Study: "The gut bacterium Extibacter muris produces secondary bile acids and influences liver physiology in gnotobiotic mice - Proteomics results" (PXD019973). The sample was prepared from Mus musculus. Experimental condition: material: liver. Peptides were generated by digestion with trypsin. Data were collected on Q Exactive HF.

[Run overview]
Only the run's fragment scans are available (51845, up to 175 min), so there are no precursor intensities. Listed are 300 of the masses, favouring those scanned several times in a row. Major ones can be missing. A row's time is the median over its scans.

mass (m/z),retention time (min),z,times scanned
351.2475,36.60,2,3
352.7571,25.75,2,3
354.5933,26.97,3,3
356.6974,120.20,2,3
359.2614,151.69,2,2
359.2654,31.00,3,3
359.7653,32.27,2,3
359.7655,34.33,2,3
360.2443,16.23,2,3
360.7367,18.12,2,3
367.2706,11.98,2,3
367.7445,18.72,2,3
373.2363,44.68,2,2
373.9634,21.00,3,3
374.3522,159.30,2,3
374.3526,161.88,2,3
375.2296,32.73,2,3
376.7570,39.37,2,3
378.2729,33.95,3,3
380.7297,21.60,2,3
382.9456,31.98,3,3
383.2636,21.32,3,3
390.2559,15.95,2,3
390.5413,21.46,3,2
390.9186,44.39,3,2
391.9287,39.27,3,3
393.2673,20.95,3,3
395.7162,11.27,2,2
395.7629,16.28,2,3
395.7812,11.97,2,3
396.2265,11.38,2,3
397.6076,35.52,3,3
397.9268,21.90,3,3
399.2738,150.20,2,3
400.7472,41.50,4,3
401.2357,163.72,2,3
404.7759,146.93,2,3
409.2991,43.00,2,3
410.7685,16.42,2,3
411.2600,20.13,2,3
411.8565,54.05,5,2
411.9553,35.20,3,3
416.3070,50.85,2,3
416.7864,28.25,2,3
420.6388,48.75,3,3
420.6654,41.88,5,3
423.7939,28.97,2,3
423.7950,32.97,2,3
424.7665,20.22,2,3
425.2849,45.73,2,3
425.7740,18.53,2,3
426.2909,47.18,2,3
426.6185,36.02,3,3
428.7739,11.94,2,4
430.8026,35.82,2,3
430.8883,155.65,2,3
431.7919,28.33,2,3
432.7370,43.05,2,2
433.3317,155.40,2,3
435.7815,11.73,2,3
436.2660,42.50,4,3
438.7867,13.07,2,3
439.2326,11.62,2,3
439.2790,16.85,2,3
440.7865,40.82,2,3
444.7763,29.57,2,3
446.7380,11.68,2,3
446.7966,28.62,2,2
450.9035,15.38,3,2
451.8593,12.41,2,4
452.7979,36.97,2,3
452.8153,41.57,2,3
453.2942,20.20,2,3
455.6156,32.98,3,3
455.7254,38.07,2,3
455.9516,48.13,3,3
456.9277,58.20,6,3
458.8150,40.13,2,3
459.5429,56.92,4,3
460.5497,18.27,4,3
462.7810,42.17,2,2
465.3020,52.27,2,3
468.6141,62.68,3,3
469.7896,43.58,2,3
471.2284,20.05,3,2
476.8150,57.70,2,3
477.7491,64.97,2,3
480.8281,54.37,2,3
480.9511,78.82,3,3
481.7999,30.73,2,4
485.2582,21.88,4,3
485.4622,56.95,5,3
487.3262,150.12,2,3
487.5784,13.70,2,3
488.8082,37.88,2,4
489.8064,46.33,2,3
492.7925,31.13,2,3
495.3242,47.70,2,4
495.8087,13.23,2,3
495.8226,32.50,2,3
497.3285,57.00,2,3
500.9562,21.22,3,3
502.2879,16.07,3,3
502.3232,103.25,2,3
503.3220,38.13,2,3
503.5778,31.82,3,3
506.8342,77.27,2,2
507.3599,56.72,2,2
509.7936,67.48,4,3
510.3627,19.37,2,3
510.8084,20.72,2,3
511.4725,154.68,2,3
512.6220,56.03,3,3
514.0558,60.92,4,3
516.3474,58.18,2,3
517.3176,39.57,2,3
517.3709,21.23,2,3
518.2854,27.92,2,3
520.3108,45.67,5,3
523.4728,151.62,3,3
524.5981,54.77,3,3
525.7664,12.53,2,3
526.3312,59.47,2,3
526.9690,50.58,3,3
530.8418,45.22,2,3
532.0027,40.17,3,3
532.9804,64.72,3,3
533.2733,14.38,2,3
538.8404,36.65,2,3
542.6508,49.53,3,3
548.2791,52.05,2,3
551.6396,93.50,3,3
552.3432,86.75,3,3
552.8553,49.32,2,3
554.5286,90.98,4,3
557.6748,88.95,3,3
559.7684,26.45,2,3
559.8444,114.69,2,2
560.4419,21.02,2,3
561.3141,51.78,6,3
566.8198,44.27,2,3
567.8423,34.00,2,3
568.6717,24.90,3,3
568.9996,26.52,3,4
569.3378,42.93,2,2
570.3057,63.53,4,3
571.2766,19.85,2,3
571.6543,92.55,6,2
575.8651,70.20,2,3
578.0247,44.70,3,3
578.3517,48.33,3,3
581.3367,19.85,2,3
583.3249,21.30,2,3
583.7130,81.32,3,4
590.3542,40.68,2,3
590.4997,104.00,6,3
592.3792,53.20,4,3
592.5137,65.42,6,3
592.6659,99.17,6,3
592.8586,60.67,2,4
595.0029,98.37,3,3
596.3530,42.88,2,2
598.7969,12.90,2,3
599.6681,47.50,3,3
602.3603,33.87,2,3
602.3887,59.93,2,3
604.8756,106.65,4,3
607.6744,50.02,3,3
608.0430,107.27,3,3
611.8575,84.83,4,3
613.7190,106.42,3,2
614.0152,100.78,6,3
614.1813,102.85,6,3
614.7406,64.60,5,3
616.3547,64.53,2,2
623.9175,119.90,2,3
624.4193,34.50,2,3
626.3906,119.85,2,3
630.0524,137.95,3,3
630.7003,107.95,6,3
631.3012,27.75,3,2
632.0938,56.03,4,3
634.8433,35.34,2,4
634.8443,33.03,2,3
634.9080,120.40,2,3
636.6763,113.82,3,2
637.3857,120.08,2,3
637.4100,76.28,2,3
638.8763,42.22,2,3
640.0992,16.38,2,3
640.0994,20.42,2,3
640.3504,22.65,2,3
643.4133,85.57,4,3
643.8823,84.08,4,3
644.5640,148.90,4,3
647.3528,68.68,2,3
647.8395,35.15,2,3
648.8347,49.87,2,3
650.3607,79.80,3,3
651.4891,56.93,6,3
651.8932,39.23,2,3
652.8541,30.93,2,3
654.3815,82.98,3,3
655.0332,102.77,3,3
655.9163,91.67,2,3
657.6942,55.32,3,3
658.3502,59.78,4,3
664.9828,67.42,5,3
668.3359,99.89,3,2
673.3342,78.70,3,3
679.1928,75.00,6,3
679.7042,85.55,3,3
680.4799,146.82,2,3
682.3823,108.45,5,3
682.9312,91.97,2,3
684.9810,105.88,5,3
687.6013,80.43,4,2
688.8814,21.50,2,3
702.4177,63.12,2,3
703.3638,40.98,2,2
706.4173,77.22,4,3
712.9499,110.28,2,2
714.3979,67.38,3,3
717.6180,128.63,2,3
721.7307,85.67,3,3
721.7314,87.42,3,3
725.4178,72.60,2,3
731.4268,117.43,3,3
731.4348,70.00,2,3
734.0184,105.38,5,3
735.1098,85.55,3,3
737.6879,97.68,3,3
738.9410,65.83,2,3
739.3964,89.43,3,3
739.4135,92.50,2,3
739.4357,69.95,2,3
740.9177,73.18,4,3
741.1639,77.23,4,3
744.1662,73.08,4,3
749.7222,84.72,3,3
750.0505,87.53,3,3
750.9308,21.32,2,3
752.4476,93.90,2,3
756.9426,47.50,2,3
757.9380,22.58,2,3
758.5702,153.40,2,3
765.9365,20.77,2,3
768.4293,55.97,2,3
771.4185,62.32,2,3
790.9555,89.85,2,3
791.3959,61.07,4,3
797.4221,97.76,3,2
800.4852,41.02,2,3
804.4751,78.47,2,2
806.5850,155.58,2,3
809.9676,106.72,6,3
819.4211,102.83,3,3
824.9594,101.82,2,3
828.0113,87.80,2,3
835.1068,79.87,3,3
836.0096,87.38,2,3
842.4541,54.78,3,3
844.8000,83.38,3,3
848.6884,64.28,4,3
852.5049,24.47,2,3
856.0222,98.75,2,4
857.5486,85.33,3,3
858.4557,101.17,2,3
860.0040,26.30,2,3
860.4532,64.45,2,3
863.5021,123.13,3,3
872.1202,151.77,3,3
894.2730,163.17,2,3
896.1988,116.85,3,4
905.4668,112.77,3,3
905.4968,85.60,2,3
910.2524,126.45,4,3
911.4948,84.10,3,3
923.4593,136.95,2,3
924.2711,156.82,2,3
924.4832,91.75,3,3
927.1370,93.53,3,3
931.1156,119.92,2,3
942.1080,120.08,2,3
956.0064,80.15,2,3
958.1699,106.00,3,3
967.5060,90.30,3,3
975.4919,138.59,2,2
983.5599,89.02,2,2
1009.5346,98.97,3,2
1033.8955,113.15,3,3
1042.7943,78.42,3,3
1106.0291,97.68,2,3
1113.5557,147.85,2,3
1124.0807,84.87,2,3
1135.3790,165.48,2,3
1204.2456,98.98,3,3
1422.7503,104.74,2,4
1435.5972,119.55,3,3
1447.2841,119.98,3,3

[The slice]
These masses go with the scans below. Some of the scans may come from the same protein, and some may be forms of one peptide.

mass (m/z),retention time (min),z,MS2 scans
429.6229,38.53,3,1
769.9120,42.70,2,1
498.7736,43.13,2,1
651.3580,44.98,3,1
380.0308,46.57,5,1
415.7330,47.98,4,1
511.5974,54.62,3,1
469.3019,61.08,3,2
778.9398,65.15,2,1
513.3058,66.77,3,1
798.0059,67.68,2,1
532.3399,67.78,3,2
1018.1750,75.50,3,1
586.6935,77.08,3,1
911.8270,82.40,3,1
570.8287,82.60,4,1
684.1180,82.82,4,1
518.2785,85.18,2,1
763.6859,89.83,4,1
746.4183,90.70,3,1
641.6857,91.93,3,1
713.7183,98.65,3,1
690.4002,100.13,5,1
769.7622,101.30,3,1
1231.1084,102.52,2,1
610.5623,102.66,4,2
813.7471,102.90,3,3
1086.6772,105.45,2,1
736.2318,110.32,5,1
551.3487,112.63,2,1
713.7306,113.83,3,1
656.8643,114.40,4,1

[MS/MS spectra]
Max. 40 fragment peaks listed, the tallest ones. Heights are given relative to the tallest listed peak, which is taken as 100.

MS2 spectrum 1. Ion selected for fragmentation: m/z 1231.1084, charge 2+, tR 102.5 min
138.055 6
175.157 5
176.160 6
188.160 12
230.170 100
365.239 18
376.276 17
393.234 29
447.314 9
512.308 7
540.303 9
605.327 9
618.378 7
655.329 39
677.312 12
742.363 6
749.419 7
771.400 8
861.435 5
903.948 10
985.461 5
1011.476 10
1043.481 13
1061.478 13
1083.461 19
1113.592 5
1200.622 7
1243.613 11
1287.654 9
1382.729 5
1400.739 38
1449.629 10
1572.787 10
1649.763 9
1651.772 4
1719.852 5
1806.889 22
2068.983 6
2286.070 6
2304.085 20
Rank 1: no reliable match

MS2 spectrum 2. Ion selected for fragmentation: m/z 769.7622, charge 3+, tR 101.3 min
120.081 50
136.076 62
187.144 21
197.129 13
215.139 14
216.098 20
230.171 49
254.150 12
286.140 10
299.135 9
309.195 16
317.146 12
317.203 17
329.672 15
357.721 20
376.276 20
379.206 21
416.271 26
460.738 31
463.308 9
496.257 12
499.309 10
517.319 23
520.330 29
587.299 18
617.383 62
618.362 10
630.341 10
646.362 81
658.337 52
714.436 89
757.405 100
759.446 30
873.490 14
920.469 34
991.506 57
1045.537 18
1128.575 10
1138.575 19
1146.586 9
Rank 1: (tmt)-ENNAVYAFLGLTAPPGSK(tmt)
Match confidence: 99%
Assigned peaks: 757.405 [b5] | 714.436 [y5] | 617.383 [y4] | 136.076 [imm(Y)] | 991.506 [b7] | 658.337 [b4] | 120.081 [imm(F)] | 230.171 [whole tag] | 920.469 [b6] | 520.330 [y3] | 187.144 [LT-CO internal] | 357.721 [y5^2] | 376.276 [y1] | 1138.575 [b8] | 587.299 [b3] | 309.195 [y4^2] | 215.139 [LT internal] | 197.129 [LT-H2O internal] | 630.341 [a4] | 463.308 [y2]

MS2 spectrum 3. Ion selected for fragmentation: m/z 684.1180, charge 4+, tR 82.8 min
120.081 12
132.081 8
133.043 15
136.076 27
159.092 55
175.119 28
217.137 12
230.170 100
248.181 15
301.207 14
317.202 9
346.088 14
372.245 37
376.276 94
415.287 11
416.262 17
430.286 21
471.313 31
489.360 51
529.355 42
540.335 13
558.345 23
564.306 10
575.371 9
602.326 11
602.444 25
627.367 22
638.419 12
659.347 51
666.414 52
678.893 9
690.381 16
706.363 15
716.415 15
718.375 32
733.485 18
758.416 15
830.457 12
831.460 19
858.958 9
Rank 1: (tmt)-AAVSC(cam)LWGK(tmt)VNSDEVGGEALGR
Match confidence: 99%
Assigned peaks: 230.170 [whole tag] | 159.092 [imm(W)] | 659.347 [y7] | 372.245 [b2] | 718.375 [b5] | 471.313 [b3] | 175.119 [y1] | 558.345 [b4] | 831.460 [b6] | 416.262 [y4] | 690.381 [a5] | 758.416 [y8] | 133.043 [imm(C(cam))] | 716.415 [b9^2] | 301.207 [b1] | 540.335 [b4-H2O] | 602.326 [y6] | 858.958 [y15^2]

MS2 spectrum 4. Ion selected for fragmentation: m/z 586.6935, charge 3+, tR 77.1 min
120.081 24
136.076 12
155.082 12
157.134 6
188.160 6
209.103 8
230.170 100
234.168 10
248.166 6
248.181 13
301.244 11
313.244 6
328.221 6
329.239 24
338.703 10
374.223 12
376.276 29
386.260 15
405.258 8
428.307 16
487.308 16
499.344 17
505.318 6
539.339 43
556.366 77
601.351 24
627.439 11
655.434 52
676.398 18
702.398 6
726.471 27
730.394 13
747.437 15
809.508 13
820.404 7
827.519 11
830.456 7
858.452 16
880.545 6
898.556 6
Rank 1: (tmt)-VVAGVATALAHK(tmt)Y
Match confidence: 99%
Assigned peaks: 230.170 [whole tag] | 556.366 [b4] | 655.434 [b5] | 539.339 [y2] | 726.471 [b6] | 329.239 [b1] | 676.398 [y3] | 499.344 [b3] | 428.307 [b2] | 747.437 [y4] | 809.508 [b7-H2O] | 136.076 [imm(Y)] | 374.223 [y4^2] | 827.519 [b7] | 301.244 [a1] | 627.439 [a5] | 338.703 [y3^2] | 209.103 [AH internal] | 880.545 [b8-H2O] | 898.556 [b8]

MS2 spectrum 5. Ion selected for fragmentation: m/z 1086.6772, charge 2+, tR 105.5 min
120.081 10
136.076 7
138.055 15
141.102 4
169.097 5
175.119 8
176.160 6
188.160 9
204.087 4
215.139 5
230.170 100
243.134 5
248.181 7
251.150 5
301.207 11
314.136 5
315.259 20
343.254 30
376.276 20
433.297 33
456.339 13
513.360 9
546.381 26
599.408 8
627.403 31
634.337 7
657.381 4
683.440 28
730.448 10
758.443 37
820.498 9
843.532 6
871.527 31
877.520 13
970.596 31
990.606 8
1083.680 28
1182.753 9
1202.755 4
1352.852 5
Rank 1: (tmt)-LLGNMIVIVLGHHLGK(tmt)
Match confidence: 99%
Assigned peaks: 230.170 [whole tag] | 758.443 [b5] | 433.297 [y2] | 970.596 [b7] | 627.403 [b4] | 871.527 [b6] | 343.254 [b1] | 683.440 [y4] | 1083.680 [b8] | 546.381 [y3] | 315.259 [a1] | 376.276 [y1] | 877.520 [y6] | 456.339 [b2] | 730.448 [a5] | 1182.753 [b9] | 820.498 [y5] | 513.360 [b3] | 990.606 [y7] | 599.408 [a4] | 843.532 [a6] | 251.150 [HL internal] | 1352.852 [b11] | 1202.755 [y9]

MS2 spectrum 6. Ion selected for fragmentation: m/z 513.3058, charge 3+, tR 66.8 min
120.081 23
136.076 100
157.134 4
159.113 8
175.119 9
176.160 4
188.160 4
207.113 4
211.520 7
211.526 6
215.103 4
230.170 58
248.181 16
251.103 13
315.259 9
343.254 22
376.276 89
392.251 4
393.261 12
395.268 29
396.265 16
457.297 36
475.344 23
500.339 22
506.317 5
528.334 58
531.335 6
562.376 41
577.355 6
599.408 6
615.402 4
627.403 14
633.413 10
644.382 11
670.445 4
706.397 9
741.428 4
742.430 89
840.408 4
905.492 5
Rank 1: (tmt)-INAVDYASVK(tmt)
Match confidence: 99%
Assigned peaks: 136.076 [imm(Y)] | 742.430 [b5] | 376.276 [y1] | 528.334 [b3] | 230.170 [whole tag] | 562.376 [y3] | 457.297 [b2] | 475.344 [y2] | 343.254 [b1] | 500.339 [a3] | 627.403 [b4] | 633.413 [y4] | 315.259 [a1] | 599.408 [a4] | 905.492 [b6] | 615.402 [y4-H2O] | 215.103 [VD internal]

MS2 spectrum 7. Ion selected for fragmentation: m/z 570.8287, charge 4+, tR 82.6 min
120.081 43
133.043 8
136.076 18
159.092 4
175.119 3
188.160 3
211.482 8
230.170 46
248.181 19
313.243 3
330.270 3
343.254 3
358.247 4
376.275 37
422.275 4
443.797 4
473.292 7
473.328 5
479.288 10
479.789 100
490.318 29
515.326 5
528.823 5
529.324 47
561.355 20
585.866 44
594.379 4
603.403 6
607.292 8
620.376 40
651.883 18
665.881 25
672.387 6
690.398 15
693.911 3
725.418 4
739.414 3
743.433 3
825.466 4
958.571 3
Rank 1: (tmt)-K(tmt)QQDVLC(cam)FLEANK(tmt)
Match confidence: 99%
Assigned peaks: 479.789 [b4^2] | 529.324 [b5^2] | 230.170 [whole tag] | 585.866 [b6^2] | 120.081 [imm(F)] | 376.275 [y1] | 490.318 [y2] | 665.881 [b7^2] | 561.355 [y3] | 690.398 [y4] | 133.043 [imm(C(cam))] | 473.292 [y2-NH3] | 672.387 [y4-H2O] | 422.275 [b3^2] | 358.247 [b2^2] | 739.414 [b8^2] | 958.571 [b4]

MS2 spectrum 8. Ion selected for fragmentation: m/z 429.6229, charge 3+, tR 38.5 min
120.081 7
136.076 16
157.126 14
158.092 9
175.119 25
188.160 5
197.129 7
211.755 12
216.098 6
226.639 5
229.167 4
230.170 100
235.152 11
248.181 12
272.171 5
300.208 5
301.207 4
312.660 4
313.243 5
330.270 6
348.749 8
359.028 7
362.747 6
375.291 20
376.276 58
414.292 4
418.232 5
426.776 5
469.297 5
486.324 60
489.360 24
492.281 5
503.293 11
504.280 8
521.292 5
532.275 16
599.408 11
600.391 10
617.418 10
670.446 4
Rank 1: K(tmt)QLAQIK(tmt)
Match confidence: 80%
Assigned peaks: 230.170 [whole tag] | 486.324 [b2] | 376.276 [y1] | 489.360 [y2] | 599.408 [b3] | 235.152 [b2-NH3^2] | 617.418 [y3] | 600.391 [y3-NH3] | 330.270 [a1] | 469.297 [b2-NH3] | 300.208 [b3^2] | 670.446 [b4]

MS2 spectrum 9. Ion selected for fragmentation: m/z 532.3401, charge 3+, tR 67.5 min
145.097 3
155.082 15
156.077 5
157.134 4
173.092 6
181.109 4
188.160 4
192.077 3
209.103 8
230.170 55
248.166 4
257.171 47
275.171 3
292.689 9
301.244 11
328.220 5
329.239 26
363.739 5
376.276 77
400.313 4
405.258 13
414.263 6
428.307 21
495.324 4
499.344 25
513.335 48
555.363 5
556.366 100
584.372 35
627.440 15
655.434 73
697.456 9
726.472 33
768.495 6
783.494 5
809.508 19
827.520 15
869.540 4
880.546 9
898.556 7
Relative to scan 4, the neutral mass is about 163.06 Da lighter. Shared peaks include that scan's b1, b2, b3, b4, b5, b6, b7 and b8. Shifted by that mass, divided by the ion's charge: that scan's y2 to 376.276 (y1 here), y3 to 513.335 (y2 here), y3^2 to 257.171 (y2^2 here), y4 to 584.372 (y3 here), y4^2 to 292.689 (y3^2 here).
Rank 1: (tmt)-VVAGVATALAHK(tmt)
Match confidence: 99%
Assigned peaks: 556.366 [b4] | 376.276 [y1] | 655.434 [b5] | 230.170 [whole tag] | 513.335 [y2] | 257.171 [y2^2] | 584.372 [y3] | 726.472 [b6] | 329.239 [b1] | 499.344 [b3] | 428.307 [b2] | 809.508 [b7-H2O] | 627.440 [a5] | 155.082 [AT-H2O internal] | 827.520 [b7] | 301.244 [a1] | 697.456 [y4] | 292.689 [y3^2] | 880.546 [b8-H2O] | 209.103 [AH internal] | 898.556 [b8] | 768.495 [y5] | 173.092 [AT internal] | 869.540 [y6] | 181.109 [AH-CO internal] | 400.313 [a2] | 495.324 [y2-H2O] | 145.097 [AT-CO internal]

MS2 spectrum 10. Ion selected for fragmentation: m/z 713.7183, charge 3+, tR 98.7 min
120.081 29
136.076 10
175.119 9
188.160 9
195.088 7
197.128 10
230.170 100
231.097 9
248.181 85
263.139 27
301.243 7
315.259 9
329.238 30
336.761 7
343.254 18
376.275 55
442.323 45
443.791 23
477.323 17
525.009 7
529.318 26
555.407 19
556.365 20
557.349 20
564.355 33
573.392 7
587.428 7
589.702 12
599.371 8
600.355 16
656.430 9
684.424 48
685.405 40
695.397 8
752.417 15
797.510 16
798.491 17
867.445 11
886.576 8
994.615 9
Rank 1: (tmt)-VIN(deam)QILTEMDGMSTK(tmt)
Match confidence: 85%
Lower-ranked matches: (tmt)-VINQ(deam)ILTEMDGMSTK(tmt), probability 10%
The peaks do not settle the modification site.
Assigned peaks, assuming the first: 230.170 [whole tag] | 376.275 [y1] | 442.323 [b2] | 685.405 [b4] | 564.355 [y3] | 329.238 [b1] | 557.349 [b3] | 798.491 [b5] | 477.323 [y2] | 752.417 [y5] | 867.445 [y6] | 994.615 [b7-H2O] | 695.397 [y4] | 301.243 [a1]

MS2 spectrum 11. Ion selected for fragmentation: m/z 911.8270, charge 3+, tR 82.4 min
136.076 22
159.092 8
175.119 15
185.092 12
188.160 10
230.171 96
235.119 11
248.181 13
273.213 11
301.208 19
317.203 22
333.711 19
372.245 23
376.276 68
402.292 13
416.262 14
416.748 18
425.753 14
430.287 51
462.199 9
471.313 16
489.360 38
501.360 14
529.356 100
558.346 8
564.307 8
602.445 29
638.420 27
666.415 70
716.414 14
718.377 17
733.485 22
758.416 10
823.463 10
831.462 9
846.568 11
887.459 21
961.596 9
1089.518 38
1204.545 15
The same neutral mass as scan 3, at another charge and at about the same time. Shared peaks include scan 3's b3, b4, b5, b6, b9^2, y1, y4 and y8.
Rank 1: (tmt)-AAVSC(cam)LWGK(tmt)VNSDEVGGEALGR
Match confidence: 90%
Assigned peaks: 230.171 [whole tag] | 1089.518 [y11] | 372.245 [b2] | 887.459 [y9] | 301.208 [b1] | 718.377 [b5] | 471.313 [b3] | 175.119 [y1] | 716.414 [b9^2] | 416.262 [y4] | 273.213 [a1] | 758.416 [y8] | 831.462 [b6] | 558.346 [b4] | 159.092 [imm(W)]

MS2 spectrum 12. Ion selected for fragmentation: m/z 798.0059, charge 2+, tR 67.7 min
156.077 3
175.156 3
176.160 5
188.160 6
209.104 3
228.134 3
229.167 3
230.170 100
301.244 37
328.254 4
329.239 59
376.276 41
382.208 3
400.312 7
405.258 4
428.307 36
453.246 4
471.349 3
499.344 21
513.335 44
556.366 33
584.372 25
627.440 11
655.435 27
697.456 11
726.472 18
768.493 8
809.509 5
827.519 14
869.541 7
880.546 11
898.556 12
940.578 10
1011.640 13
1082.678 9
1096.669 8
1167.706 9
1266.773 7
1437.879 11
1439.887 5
Same neutral mass as scan 9, at another charge and at about the same time. The peaks in common include that scan's b7, b8, y1, y2, y3, y4, y5 and y6.
Rank 1: (tmt)-VVAGVATALAHK(tmt)
Match confidence: 99%
Assigned peaks: 230.170 [whole tag] | 329.239 [b1] | 513.335 [y2] | 376.276 [y1] | 301.244 [a1] | 428.307 [b2] | 556.366 [b4] | 655.435 [b5] | 584.372 [y3] | 499.344 [b3] | 726.472 [b6] | 827.519 [b7] | 1011.640 [b9] | 898.556 [b8] | 697.456 [y4] | 627.440 [a5] | 880.546 [b8-H2O] | 940.578 [y7] | 1082.678 [b10] | 1167.706 [y10] | 768.493 [y5] | 1096.669 [y9] | 1266.773 [y11] | 869.541 [y6] | 400.312 [a2] | 809.509 [b7-H2O] | 471.349 [a3] | 228.134 [VAG internal] | 209.104 [AH internal]

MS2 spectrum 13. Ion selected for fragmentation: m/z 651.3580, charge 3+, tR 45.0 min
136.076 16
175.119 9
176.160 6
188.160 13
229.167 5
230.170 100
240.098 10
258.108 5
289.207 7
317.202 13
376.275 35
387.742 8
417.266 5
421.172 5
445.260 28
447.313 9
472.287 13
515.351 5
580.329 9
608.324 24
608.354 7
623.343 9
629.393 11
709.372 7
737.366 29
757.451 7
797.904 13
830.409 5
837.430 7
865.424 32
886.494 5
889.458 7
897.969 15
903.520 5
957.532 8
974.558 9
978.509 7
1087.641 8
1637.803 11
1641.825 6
Rank 1: (tmt)-SQYEQLAEQNRK(tmt)
Match confidence: 99%
Assigned peaks: 230.170 [whole tag] | 376.275 [y1] | 865.424 [b5] | 737.366 [b4] | 445.260 [b2] | 608.324 [b3] | 136.076 [imm(Y)] | 317.202 [b1] | 629.393 [y3-NH3] | 240.098 [EQ-H2O internal] | 974.558 [y6] | 580.329 [a3] | 387.742 [y4^2] | 1087.641 [y7] | 957.532 [y6-NH3] | 978.509 [b6] | 757.451 [y4-NH3] | 608.354 [y8^2] | 289.207 [a1] | 709.372 [a4] | 837.430 [a5] | 903.520 [y5] | 417.266 [a2] | 421.172 [QYE internal] | 886.494 [y5-NH3] | 258.108 [EQ internal] | 515.351 [y2-NH3]

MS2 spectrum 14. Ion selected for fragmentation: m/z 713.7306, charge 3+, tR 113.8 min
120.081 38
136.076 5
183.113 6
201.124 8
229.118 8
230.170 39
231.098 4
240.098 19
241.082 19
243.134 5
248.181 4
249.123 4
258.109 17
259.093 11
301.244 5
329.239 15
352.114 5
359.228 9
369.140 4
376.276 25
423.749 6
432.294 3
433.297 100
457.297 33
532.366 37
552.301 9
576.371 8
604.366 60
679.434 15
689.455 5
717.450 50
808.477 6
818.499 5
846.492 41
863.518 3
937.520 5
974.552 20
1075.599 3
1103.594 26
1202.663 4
Rank 1: (tmt)-VQFLEQEVEEFVGK(tmt)
Match confidence: 99%
Assigned peaks: 433.297 [y2] | 604.366 [b3] | 717.450 [b4] | 846.492 [b5] | 230.170 [whole tag] | 120.081 [imm(F)] | 532.366 [y3] | 457.297 [b2] | 1103.594 [b7] | 376.276 [y1] | 974.552 [b6] | 241.082 [EE-H2O internal] | 240.098 [EQ-H2O internal] | 258.109 [EQ internal] | 679.434 [y4] | 329.239 [b1] | 259.093 [EE internal] | 229.118 [EV internal] | 576.371 [a3] | 201.124 [EV-CO internal] | 808.477 [y5] | 689.455 [a4] | 243.134 [LE internal] | 937.520 [y6] | 301.244 [a1] | 818.499 [a5] | 231.098 [EE-CO internal] | 1202.663 [b8] | 1075.599 [a7]

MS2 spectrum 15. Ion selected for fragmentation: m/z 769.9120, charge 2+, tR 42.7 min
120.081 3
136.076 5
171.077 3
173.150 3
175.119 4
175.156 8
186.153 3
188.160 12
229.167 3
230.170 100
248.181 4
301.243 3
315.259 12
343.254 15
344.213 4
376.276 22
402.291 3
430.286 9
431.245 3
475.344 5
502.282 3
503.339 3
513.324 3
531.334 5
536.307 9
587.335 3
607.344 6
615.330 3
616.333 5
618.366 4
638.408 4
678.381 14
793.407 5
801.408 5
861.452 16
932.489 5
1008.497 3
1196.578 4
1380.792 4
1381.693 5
Rank 1: (tmt)-LSTSQDAAC(cam)K(tmt)
Match confidence: 90%
Assigned peaks: 230.170 [whole tag] | 376.276 [y1] | 861.452 [b6] | 343.254 [b1] | 678.381 [y4] | 315.259 [a1] | 536.307 [y2] | 430.286 [b2] | 607.344 [y3] | 531.334 [b3] | 793.407 [y5] | 932.489 [b7] | 618.366 [b4] | 1196.578 [y9] | 1008.497 [y7] | 513.324 [b3-H2O] | 503.339 [a3] | 402.291 [a2]

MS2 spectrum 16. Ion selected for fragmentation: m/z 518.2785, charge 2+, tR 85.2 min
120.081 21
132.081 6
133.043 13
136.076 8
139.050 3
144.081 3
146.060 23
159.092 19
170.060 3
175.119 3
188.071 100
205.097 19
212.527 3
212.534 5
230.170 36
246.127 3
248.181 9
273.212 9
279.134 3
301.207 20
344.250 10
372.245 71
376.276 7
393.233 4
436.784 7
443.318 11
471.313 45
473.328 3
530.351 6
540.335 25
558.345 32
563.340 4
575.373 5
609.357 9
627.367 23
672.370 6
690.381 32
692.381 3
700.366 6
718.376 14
Against scan 3, this peptide measures about 1697.90 Da lighter. The peaks in common include scan 3's b1, b2, b3, b4 and b5.
Rank 1: (tmt)-AAVSC(cam)LW
Match confidence: 99%
Assigned peaks: 372.245 [b2] | 471.313 [b3] | 230.170 [whole tag] | 558.345 [b4] | 690.381 [a5] | 540.335 [b4-H2O] | 301.207 [b1] | 159.092 [imm(W)] | 205.097 [y1] | 718.376 [b5] | 133.043 [imm(C(cam))] | 443.318 [a3] | 344.250 [a2] | 273.212 [a1] | 700.366 [b5-H2O] | 530.351 [a4]

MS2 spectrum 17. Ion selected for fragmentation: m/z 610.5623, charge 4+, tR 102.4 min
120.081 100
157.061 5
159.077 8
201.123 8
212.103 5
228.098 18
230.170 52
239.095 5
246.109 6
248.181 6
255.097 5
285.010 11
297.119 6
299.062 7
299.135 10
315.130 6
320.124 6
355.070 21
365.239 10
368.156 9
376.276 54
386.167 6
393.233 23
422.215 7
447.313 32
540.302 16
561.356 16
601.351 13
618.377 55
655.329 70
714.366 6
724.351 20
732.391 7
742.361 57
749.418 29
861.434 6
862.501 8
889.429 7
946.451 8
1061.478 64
Rank 1: (tmt)-YFDSFGDLSSASAIMGNAK(tmt)
Match confidence: 99%
Assigned peaks: 120.081 [imm(F)] | 655.329 [b3] | 1061.478 [b7] | 742.361 [b4] | 618.377 [y4] | 376.276 [y1] | 230.170 [whole tag] | 447.313 [y2] | 749.418 [y5] | 393.233 [b1] | 724.351 [b4-H2O] | 228.098 [SSA-H2O internal] | 540.302 [b2] | 561.356 [y3] | 601.351 [y4-NH3] | 365.239 [a1] | 201.123 [LS internal] | 946.451 [b6] | 159.077 [SA internal] | 862.501 [y6] | 732.391 [y5-NH3] | 889.429 [b5] | 714.366 [a4] | 320.124 [FGD internal] | 246.109 [SSA internal] | 861.434 [a5]

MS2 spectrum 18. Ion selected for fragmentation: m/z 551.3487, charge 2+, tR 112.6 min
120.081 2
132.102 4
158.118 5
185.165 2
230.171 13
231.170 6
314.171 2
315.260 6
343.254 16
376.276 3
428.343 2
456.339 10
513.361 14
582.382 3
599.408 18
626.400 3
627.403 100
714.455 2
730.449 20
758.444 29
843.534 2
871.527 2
Against scan 5, the neutral mass is about 1070.66 Da lighter. Recurring here: that scan's b1, b2, b3, b4, b5 and b6. Moved by the same mass: scan 5's y9 to 132.102 (y1 here).
Rank 1: (tmt)-LLGNMIVI
Match confidence: 85%
Lower-ranked matches: (tmt)-LLGNMLVI, probability 10%
Leucine and isoleucine cannot be told apart here.
Assigned peaks, assuming the first: 627.403 [b4] | 758.444 [b5] | 730.449 [a5] | 599.408 [a4] | 343.254 [b1] | 513.361 [b3] | 230.171 [whole tag] | 456.339 [b2] | 315.260 [a1] | 231.170 [y2] | 132.102 [y1] | 871.527 [b6] | 428.343 [a2] | 843.534 [a6]

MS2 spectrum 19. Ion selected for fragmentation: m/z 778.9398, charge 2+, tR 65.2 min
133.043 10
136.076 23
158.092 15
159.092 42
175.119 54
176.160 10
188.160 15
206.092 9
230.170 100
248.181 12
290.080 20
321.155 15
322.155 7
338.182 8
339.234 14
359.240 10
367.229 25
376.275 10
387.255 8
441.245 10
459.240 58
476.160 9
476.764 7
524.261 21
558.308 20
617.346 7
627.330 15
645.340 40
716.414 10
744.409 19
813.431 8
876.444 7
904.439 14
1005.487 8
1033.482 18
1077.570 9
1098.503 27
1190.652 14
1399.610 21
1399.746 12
Rank 1: (tmt)-HLGFQSAVEALR
Match confidence: 90%
Assigned peaks: 230.170 [whole tag] | 175.119 [y1] | 367.229 [b1] | 158.092 [y1-NH3] | 339.234 [a1] | 1190.652 [y11] | 441.245 [b6-H2O^2] | 359.240 [y3] | 1077.570 [y10] | 476.764 [b7-H2O^2]
Likely interfering peptide: (tmt)-GGDVSVC(cam)EWYR (2+), giving 338.182 [y2] | 459.240 [b3] | 524.261 [y3] | 558.308 [b4] | 645.340 [b5] | 744.409 [b6] | 904.439 [b7] | 1033.482 [b8] | 1098.503 [y8]

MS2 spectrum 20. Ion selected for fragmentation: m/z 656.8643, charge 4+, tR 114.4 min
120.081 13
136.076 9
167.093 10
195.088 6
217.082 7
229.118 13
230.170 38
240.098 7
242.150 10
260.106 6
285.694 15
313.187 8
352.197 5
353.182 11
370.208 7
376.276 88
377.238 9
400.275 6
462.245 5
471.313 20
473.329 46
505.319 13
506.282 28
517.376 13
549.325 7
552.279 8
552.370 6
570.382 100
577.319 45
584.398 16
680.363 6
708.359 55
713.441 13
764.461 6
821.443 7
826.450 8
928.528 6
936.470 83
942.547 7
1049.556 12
Rank 1: (tmt)-VAALESQISEVSELLGTYEK(tmt)
Match confidence: 90%
Assigned peaks: 376.276 [y1] | 230.170 [whole tag] | 471.313 [b3] | 584.398 [b4] | 713.441 [b5] | 505.319 [y2] | 136.076 [imm(Y)] | 826.450 [y5] | 400.275 [b2] | 928.528 [b7]

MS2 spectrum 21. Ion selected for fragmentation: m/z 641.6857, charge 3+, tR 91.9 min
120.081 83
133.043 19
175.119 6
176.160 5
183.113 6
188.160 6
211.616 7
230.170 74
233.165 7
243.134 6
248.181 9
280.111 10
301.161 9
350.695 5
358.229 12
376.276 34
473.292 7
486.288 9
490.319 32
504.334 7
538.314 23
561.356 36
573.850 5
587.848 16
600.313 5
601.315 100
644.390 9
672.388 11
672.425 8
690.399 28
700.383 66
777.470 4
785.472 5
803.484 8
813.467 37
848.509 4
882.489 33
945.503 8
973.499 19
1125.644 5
Compared with scan 7, the neutral mass is about 357.25 Da lighter. Recurring here: scan 7's y1, y2, y3 and y4. Shifted by that mass: scan 7's b4 to 601.315 (b3 here).
Rank 1: (tmt)-QQDVLC(cam)FLEANK(tmt)
Match confidence: 99%
Assigned peaks: 601.315 [b3] | 120.081 [imm(F)] | 230.170 [whole tag] | 700.383 [b4] | 813.467 [b5] | 561.356 [y3] | 376.276 [y1] | 490.319 [y2] | 690.399 [y4] | 973.499 [b6] | 133.043 [imm(C(cam))] | 358.229 [b1] | 672.388 [y4-H2O] | 486.288 [b2] | 945.503 [a6] | 803.484 [y5] | 473.292 [y2-NH3] | 243.134 [LE internal] | 785.472 [y5-H2O]

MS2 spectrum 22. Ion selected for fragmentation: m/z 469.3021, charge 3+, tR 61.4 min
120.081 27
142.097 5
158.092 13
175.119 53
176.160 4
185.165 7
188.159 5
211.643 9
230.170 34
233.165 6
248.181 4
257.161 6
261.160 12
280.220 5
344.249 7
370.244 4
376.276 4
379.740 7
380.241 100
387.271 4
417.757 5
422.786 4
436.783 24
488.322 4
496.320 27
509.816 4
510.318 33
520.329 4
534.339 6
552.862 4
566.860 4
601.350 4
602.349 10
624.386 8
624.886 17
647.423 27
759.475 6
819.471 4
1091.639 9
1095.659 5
Rank 1: (tmt)-K(tmt)GDIFLVR
Match confidence: 99%
Assigned peaks: 380.241 [b3^2] | 175.119 [y1] | 230.170 [whole tag] | 510.318 [b5^2] | 647.423 [y5] | 120.081 [imm(F)] | 436.783 [b4^2] | 158.092 [y1-NH3] | 261.160 [IF internal] | 534.339 [y4] | 257.161 [y2-NH3] | 759.475 [b3] | 233.165 [IF-CO internal] | 566.860 [b6^2] | 819.471 [y7] | 387.271 [y3] | 370.244 [y3-NH3]

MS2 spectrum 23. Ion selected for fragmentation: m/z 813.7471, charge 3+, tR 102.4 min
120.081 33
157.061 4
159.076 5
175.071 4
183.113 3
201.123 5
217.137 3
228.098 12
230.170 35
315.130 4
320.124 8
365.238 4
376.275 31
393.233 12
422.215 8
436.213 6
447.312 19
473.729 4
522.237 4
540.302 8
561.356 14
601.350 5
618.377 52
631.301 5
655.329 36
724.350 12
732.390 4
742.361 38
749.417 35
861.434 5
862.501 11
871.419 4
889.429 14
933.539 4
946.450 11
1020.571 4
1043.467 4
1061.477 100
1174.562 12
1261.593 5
The same neutral mass as scan 17, in a different charge state and at about the same time. The peaks in common include scan 17's b6, b7, y1, y2, y3, y4, y5 and y6.
Rank 1: (tmt)-YFDSFGDLSSASAIMGNAK(tmt)
Match confidence: 99%
Assigned peaks: 1061.477 [b7] | 618.377 [y4] | 742.361 [b4] | 655.329 [b3] | 230.170 [whole tag] | 749.417 [y5] | 120.081 [imm(F)] | 376.275 [y1] | 447.312 [y2] | 889.429 [b5] | 561.356 [y3] | 724.350 [b4-H2O] | 1174.562 [b8] | 393.233 [b1] | 862.501 [y6] | 946.450 [b6] | 320.124 [FGD internal] | 540.302 [b2] | 601.350 [y4-NH3] | 861.434 [a5] | 159.076 [SA internal] | 201.123 [LS internal] | 1261.593 [b9] | 1020.571 [y8] | 365.238 [a1] | 157.061 [SS-H2O internal] | 1043.467 [b7-H2O] | 175.071 [SS internal] | 732.390 [y5-NH3] | 933.539 [y7] | 871.419 [b5-H2O] | 183.113 [LS-H2O internal]

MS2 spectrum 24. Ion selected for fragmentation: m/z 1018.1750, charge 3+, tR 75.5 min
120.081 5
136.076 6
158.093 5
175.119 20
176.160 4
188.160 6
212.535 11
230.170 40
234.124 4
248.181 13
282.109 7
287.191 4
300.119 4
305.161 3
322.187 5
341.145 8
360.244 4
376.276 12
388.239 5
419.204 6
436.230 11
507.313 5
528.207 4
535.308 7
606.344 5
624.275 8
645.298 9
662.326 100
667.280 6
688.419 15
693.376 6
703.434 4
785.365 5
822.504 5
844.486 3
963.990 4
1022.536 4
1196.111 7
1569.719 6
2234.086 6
Rank 1: (tmt)-GTFASLSELHC(cam)DK(tmt)LHVDPENFR with a sodium ion in place of a proton (+21.982 Da); the site is not settled
Match confidence: 90%
Assigned peaks: 662.326 [y5] | 230.170 [whole tag] | 175.119 [y1] | 436.230 [y3] | 645.298 [y5-NH3] | 341.145 [PEN internal] | 535.308 [b3] | 1196.111 [b17^2] | 419.204 [y3-NH3] | 693.376 [b5] | 1569.719 [b12] | 158.093 [y1-NH3] | 785.365 [b12^2] | 120.081 [imm(F)] | 507.313 [a3] | 388.239 [b2] | 606.344 [b4] | 322.187 [y2] | 1022.536 [b8] | 360.244 [a2] | 963.990 [b13^2] | 287.191 [b1] | 305.161 [y2-NH3]

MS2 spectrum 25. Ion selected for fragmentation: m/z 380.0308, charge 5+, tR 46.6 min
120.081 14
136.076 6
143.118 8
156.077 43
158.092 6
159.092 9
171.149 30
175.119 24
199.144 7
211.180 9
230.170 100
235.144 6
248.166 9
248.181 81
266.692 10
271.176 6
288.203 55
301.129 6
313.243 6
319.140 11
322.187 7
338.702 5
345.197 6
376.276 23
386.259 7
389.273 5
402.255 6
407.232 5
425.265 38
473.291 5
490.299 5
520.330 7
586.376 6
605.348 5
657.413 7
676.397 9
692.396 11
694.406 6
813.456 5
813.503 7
Rank 1: (tmt)-VVAGVATALAHK(tmt)YH with an M+1 precursor
Match confidence: 40%
Assigned peaks: 230.170 [whole tag] | 156.077 [y1] | 319.140 [y2] | 676.397 [y3] | 136.076 [imm(Y)] | 301.129 [y2-H2O] | 813.456 [y4] | 338.702 [y3^2] | 407.232 [y4^2]

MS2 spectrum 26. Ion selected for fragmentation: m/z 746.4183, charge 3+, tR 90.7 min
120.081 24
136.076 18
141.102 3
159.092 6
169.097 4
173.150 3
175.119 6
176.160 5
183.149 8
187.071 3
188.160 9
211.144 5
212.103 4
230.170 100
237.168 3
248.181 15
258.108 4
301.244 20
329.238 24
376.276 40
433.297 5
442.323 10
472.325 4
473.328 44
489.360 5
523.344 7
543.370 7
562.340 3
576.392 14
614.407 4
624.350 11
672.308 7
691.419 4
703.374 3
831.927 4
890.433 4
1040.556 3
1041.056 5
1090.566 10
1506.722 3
Rank 1: (tmt)-VITAFNDGLNHLDSLK(tmt) with a sodium ion in place of a proton (+21.982 Da) (unlocalised)
Match confidence: 90%
Assigned peaks: 230.170 [whole tag] | 376.276 [y1] | 329.238 [b1] | 120.081 [imm(F)] | 301.244 [a1] | 576.392 [y3] | 442.323 [b2] | 543.370 [b3] | 489.360 [y2] | 691.419 [y4] | 614.407 [b4]

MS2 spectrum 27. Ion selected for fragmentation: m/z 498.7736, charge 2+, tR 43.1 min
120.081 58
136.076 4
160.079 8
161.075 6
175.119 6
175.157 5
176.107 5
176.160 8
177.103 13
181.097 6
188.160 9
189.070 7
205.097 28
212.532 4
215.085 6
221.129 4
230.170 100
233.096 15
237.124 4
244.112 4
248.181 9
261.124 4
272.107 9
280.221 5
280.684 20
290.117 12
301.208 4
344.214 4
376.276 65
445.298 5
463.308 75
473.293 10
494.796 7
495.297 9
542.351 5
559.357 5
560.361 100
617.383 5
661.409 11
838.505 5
Rank 1: FGMTPSK(tmt)
Match confidence: 99%
Assigned peaks: 230.170 [whole tag] | 560.361 [y3] | 463.308 [y2] | 376.276 [y1] | 120.081 [imm(F)] | 205.097 [b2] | 233.096 [MT internal] | 177.103 [a2] | 290.117 [GMT internal] | 661.409 [y4] | 272.107 [GMT-H2O internal] | 189.070 [GM internal] | 161.075 [GM-CO internal] | 215.085 [MT-H2O internal] | 445.298 [y2-H2O] | 542.351 [y3-H2O]

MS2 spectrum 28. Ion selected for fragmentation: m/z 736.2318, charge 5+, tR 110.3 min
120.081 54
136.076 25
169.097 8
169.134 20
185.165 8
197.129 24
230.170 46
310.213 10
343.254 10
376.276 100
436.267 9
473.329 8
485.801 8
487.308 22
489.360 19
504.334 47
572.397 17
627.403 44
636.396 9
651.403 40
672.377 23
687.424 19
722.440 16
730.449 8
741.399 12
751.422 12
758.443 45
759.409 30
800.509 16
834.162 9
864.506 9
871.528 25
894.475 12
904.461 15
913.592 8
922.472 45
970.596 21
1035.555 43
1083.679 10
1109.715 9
Compared with scan 5, this peptide measures about 1504.78 Da heavier. Recurring here: that scan's b1, b4, b5, b6, b7, b8 and y1.
Rank 1: (tmt)-LLGNMIVIVLGHHLGK(tmt)DFTPAAQAAFQK(tmt)
Match confidence: 90%
Assigned peaks: 376.276 [y1] | 120.081 [imm(F)] | 504.334 [y2] | 230.170 [whole tag] | 758.443 [b5] | 627.403 [b4] | 651.403 [y3] | 871.528 [b6] | 487.308 [y2-NH3] | 970.596 [b7] | 722.440 [y4] | 343.254 [b1] | 1083.679 [b8] | 730.449 [a5] | 169.097 [PA internal]

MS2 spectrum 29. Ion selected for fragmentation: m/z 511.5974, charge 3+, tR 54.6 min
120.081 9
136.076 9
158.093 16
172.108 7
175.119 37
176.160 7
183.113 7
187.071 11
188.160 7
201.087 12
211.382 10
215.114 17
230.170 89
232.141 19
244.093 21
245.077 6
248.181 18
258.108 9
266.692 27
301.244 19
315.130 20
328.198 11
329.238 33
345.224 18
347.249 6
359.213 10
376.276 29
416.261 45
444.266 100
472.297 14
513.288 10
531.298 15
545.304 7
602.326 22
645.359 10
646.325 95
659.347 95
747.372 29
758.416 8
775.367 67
Relative to scan 3, this peptide measures about 1200.67 Da lighter. Recurring here: scan 3's y1, y4, y6, y7 and y8.
Rank 1: (tmt)-VN(deam)SDEVGGEALGR
Match confidence: 99%
Assigned peaks: 444.266 [b2] | 659.347 [y7] | 646.325 [b4] | 230.170 [whole tag] | 775.367 [b5] | 416.261 [y4] | 175.119 [y1] | 329.238 [b1] | 747.372 [a5] | 602.326 [y6] | 244.093 [GGE internal] | 315.130 [GGEA internal] | 301.244 [a1] | 232.141 [y2] | 345.224 [y3] | 215.114 [y2-NH3] | 158.093 [y1-NH3] | 531.298 [b3] | 201.087 [EA internal] | 328.198 [y3-NH3] | 187.071 [GE internal] | 513.288 [b3-H2O] | 258.108 [GEA internal] | 758.416 [y8] | 545.304 [y5] | 245.077 [DE internal]

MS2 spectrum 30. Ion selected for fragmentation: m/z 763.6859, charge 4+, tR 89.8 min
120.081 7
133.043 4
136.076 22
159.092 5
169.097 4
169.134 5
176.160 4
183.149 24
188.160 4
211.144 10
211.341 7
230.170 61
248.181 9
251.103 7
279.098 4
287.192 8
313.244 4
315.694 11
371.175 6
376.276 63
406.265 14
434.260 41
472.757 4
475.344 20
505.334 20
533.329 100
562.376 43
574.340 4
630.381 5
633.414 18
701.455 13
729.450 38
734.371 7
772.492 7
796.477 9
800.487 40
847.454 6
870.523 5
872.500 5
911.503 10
Relative to scan 6, the neutral mass is about 1513.82 Da heavier. Recurring here: that scan's y1, y2, y3 and y4.
Rank 1: (tmt)-GFVPVAPIC(cam)TDK(tmt)INAVDYASVK(tmt)
Match confidence: 99%
Assigned peaks: 533.329 [b3] | 376.276 [y1] | 230.170 [whole tag] | 562.376 [y3] | 434.260 [b2] | 800.487 [b6] | 729.450 [b5] | 183.149 [PI-CO internal] | 136.076 [imm(Y)] | 475.344 [y2] | 505.334 [a3] | 633.414 [y4] | 406.265 [a2] | 701.455 [a5] | 911.503 [y6] | 211.144 [PI internal] | 796.477 [y5] | 287.192 [b1] | 251.103 [DY-CO internal] | 120.081 [imm(F)] | 734.371 [C(cam)TDK(tmt) internal] | 772.492 [a6] | 371.175 [PIC(cam) internal] | 630.381 [b4] | 872.500 [b12^2] | 169.097 [AP internal] | 133.043 [imm(C(cam))] | 279.098 [DY internal] | 574.340 [TDK(tmt) internal]

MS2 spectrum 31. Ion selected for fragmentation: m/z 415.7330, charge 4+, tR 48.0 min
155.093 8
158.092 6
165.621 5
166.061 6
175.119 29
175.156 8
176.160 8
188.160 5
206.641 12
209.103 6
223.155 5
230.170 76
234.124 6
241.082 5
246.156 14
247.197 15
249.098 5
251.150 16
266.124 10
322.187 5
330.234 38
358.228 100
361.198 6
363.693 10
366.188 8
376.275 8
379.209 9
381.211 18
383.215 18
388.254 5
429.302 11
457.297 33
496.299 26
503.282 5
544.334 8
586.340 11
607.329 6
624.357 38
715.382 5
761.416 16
Rank 1: (tmt)-QVEEALHQLHAR
Match confidence: 99%
Assigned peaks: 358.228 [b1] | 230.170 [whole tag] | 624.357 [y5] | 330.234 [a1] | 457.297 [b2] | 175.119 [y1] | 496.299 [y4] | 381.211 [y6^2] | 383.215 [y3] | 251.150 [LH internal] | 761.416 [y6] | 246.156 [y2] | 586.340 [b3] | 429.302 [a2] | 266.124 [HQ internal] | 379.209 [LHQ internal] | 366.188 [y3-NH3] | 158.092 [y1-NH3] | 209.103 [HA internal] | 607.329 [y5-NH3] | 715.382 [b4] | 223.155 [LH-CO internal] | 322.187 [ALH internal]

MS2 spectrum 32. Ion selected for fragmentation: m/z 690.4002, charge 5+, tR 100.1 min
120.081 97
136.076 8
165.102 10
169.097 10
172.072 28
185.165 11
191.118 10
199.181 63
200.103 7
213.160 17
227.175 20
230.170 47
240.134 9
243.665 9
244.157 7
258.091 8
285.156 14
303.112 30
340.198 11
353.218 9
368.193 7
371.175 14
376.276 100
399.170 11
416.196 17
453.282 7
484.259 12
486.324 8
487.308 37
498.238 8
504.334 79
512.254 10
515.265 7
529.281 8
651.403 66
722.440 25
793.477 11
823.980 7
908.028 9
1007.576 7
Compared with scan 28, the neutral mass is about 229.16 Da lighter. Recurring here: scan 28's y1, y2, y3 and y4. Shifted by that mass: scan 28's b5 to 529.281.
Rank 1: LLGNMIVIVLGHHLGK(tmt)DFTPAAQAAFQK(tmt)
Match confidence: 90%
Assigned peaks: 376.276 [y1] | 120.081 [imm(F)] | 504.334 [y2] | 651.403 [y3] | 199.181 [a2] | 230.170 [whole tag] | 487.308 [y2-NH3] | 303.112 [GNM internal] | 172.072 [GN internal] | 722.440 [y4] | 227.175 [b2] | 213.160 [IV internal] | 416.196 [LGNM internal] | 285.156 [LGN internal] | 793.477 [y5] | 185.165 [IV-CO internal] | 169.097 [PA internal] | 512.254 [b5-NH3] | 240.134 [PAA internal] | 486.324 [y2-H2O] | 529.281 [b5] | 200.103 [AQ internal] | 368.193 [PAAQ internal] | 244.157 [y2-NH3^2]

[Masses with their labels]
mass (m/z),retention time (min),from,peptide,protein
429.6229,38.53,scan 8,K(tmt)QLAQIK(tmt) (uncertain),"Vcp, if the peptide is right"
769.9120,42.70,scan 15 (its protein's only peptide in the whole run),(tmt)-LSTSQDAAC(cam)K(tmt),Ppp6r3 (rests on one peptide)
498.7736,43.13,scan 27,FGMTPSK(tmt),Vcp
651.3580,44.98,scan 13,(tmt)-SQYEQLAEQNRK(tmt),"KRT10 of Homo sapiens (or a close relative), a contaminant"
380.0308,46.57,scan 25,(tmt)-VVAGVATALAHK(tmt)YH with an M+1 precursor (only a guess),"Hbb-b1 (or a close relative), if the peptide is right"
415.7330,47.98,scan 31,(tmt)-QVEEALHQLHAR,Psmd9
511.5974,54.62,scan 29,(tmt)-VN(deam)SDEVGGEALGR,Hbb-b1 (or a close relative)
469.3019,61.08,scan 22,(tmt)-K(tmt)GDIFLVR,Vcp
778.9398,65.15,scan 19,(tmt)-HLGFQSAVEALR,a variant or close relative of Khk
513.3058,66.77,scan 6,(tmt)-INAVDYASVK(tmt),Abhd14b
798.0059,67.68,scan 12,(tmt)-VVAGVATALAHK(tmt),Hbb-b1 (or a close relative)
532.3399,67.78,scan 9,(tmt)-VVAGVATALAHK(tmt),Hbb-b1 (or a close relative)
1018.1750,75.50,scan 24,(tmt)-GTFASLSELHC(cam)DK(tmt)LHVDPENFR + a sodium ion in place of a proton (+21.982 Da) (site open),Hbb-b1 (or a close relative)
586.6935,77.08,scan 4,(tmt)-VVAGVATALAHK(tmt)Y,Hbb-b1 (or a close relative)
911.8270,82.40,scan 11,(tmt)-AAVSC(cam)LWGK(tmt)VNSDEVGGEALGR,Hbb-b1 (or a close relative)
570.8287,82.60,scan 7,(tmt)-K(tmt)QQDVLC(cam)FLEANK(tmt),Sh3bgrl
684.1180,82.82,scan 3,(tmt)-AAVSC(cam)LWGK(tmt)VNSDEVGGEALGR,Hbb-b1 (or a close relative)
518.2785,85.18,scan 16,(tmt)-AAVSC(cam)LW,Hbb-b1 (or a close relative)
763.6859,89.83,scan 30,(tmt)-GFVPVAPIC(cam)TDK(tmt)INAVDYASVK(tmt),Abhd14b
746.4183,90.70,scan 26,(tmt)-VITAFNDGLNHLDSLK(tmt) with a sodium ion in place of a proton (+21.982 Da) (unlocalised),Hbb-b1 (or a close relative)
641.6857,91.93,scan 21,(tmt)-QQDVLC(cam)FLEANK(tmt),Sh3bgrl
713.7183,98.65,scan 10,(tmt)-VIN(deam)QILTEMDGMSTK(tmt) (site uncertain),Vcp
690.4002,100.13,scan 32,LLGNMIVIVLGHHLGK(tmt)DFTPAAQAAFQK(tmt),Hbb-b1 (or a close relative)
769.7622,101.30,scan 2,(tmt)-ENNAVYAFLGLTAPPGSK(tmt),Sh3bgrl
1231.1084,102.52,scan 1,unknown,-
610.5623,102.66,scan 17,(tmt)-YFDSFGDLSSASAIMGNAK(tmt),Hbb-b1 (or a close relative)
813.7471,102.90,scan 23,(tmt)-YFDSFGDLSSASAIMGNAK(tmt),Hbb-b1 (or a close relative)
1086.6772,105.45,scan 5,(tmt)-LLGNMIVIVLGHHLGK(tmt),Hbb-b1 (or a close relative)
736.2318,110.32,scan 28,(tmt)-LLGNMIVIVLGHHLGK(tmt)DFTPAAQAAFQK(tmt),Hbb-b1 (or a close relative)
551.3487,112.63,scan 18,(tmt)-LLGNMIVI,Hbb-b1 (or a close relative)
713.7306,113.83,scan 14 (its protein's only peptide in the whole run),(tmt)-VQFLEQEVEEFVGK(tmt),Bag4 (rests on one peptide)
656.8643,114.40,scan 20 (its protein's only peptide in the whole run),(tmt)-VAALESQISEVSELLGTYEK(tmt),Gcc1 (rests on one peptide)

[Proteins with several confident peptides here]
- Scans 2, 7 and 21: 3 peptides of Adapter Sh3bgrl (Sh3bgrl, Q9JJU8). These scans cover residues 19-31 and 87-104 of its 114 residues.
- Scans 3, 4, 5, 9, 11, 12, 16, 17, 18, 23, 24, 26, 28, 29 and 32: 11 peptides of Hemoglobin subunit beta-1 (Hbb-b1, P02088). These scans cover residues 10-31, 42-60 and 68-146 of its 147 residues. 4 of the peptides could also come from a close relative. Scan 25 may belong here too.
- Scans 6 and 30: 2 peptides of Putative protein-lysine deacylase ABHD14B (Abhd14b, Q8VCR7). These scans cover residues 130-151 of its 210 residues.
- Scans 10, 22 and 27: 3 peptides of Transitional endoplasmic reticulum ATPase (Vcp, Q01853). These scans cover residues 148-155, 506-512 and 600-614 of its 806 residues. Scan 8 may belong here too.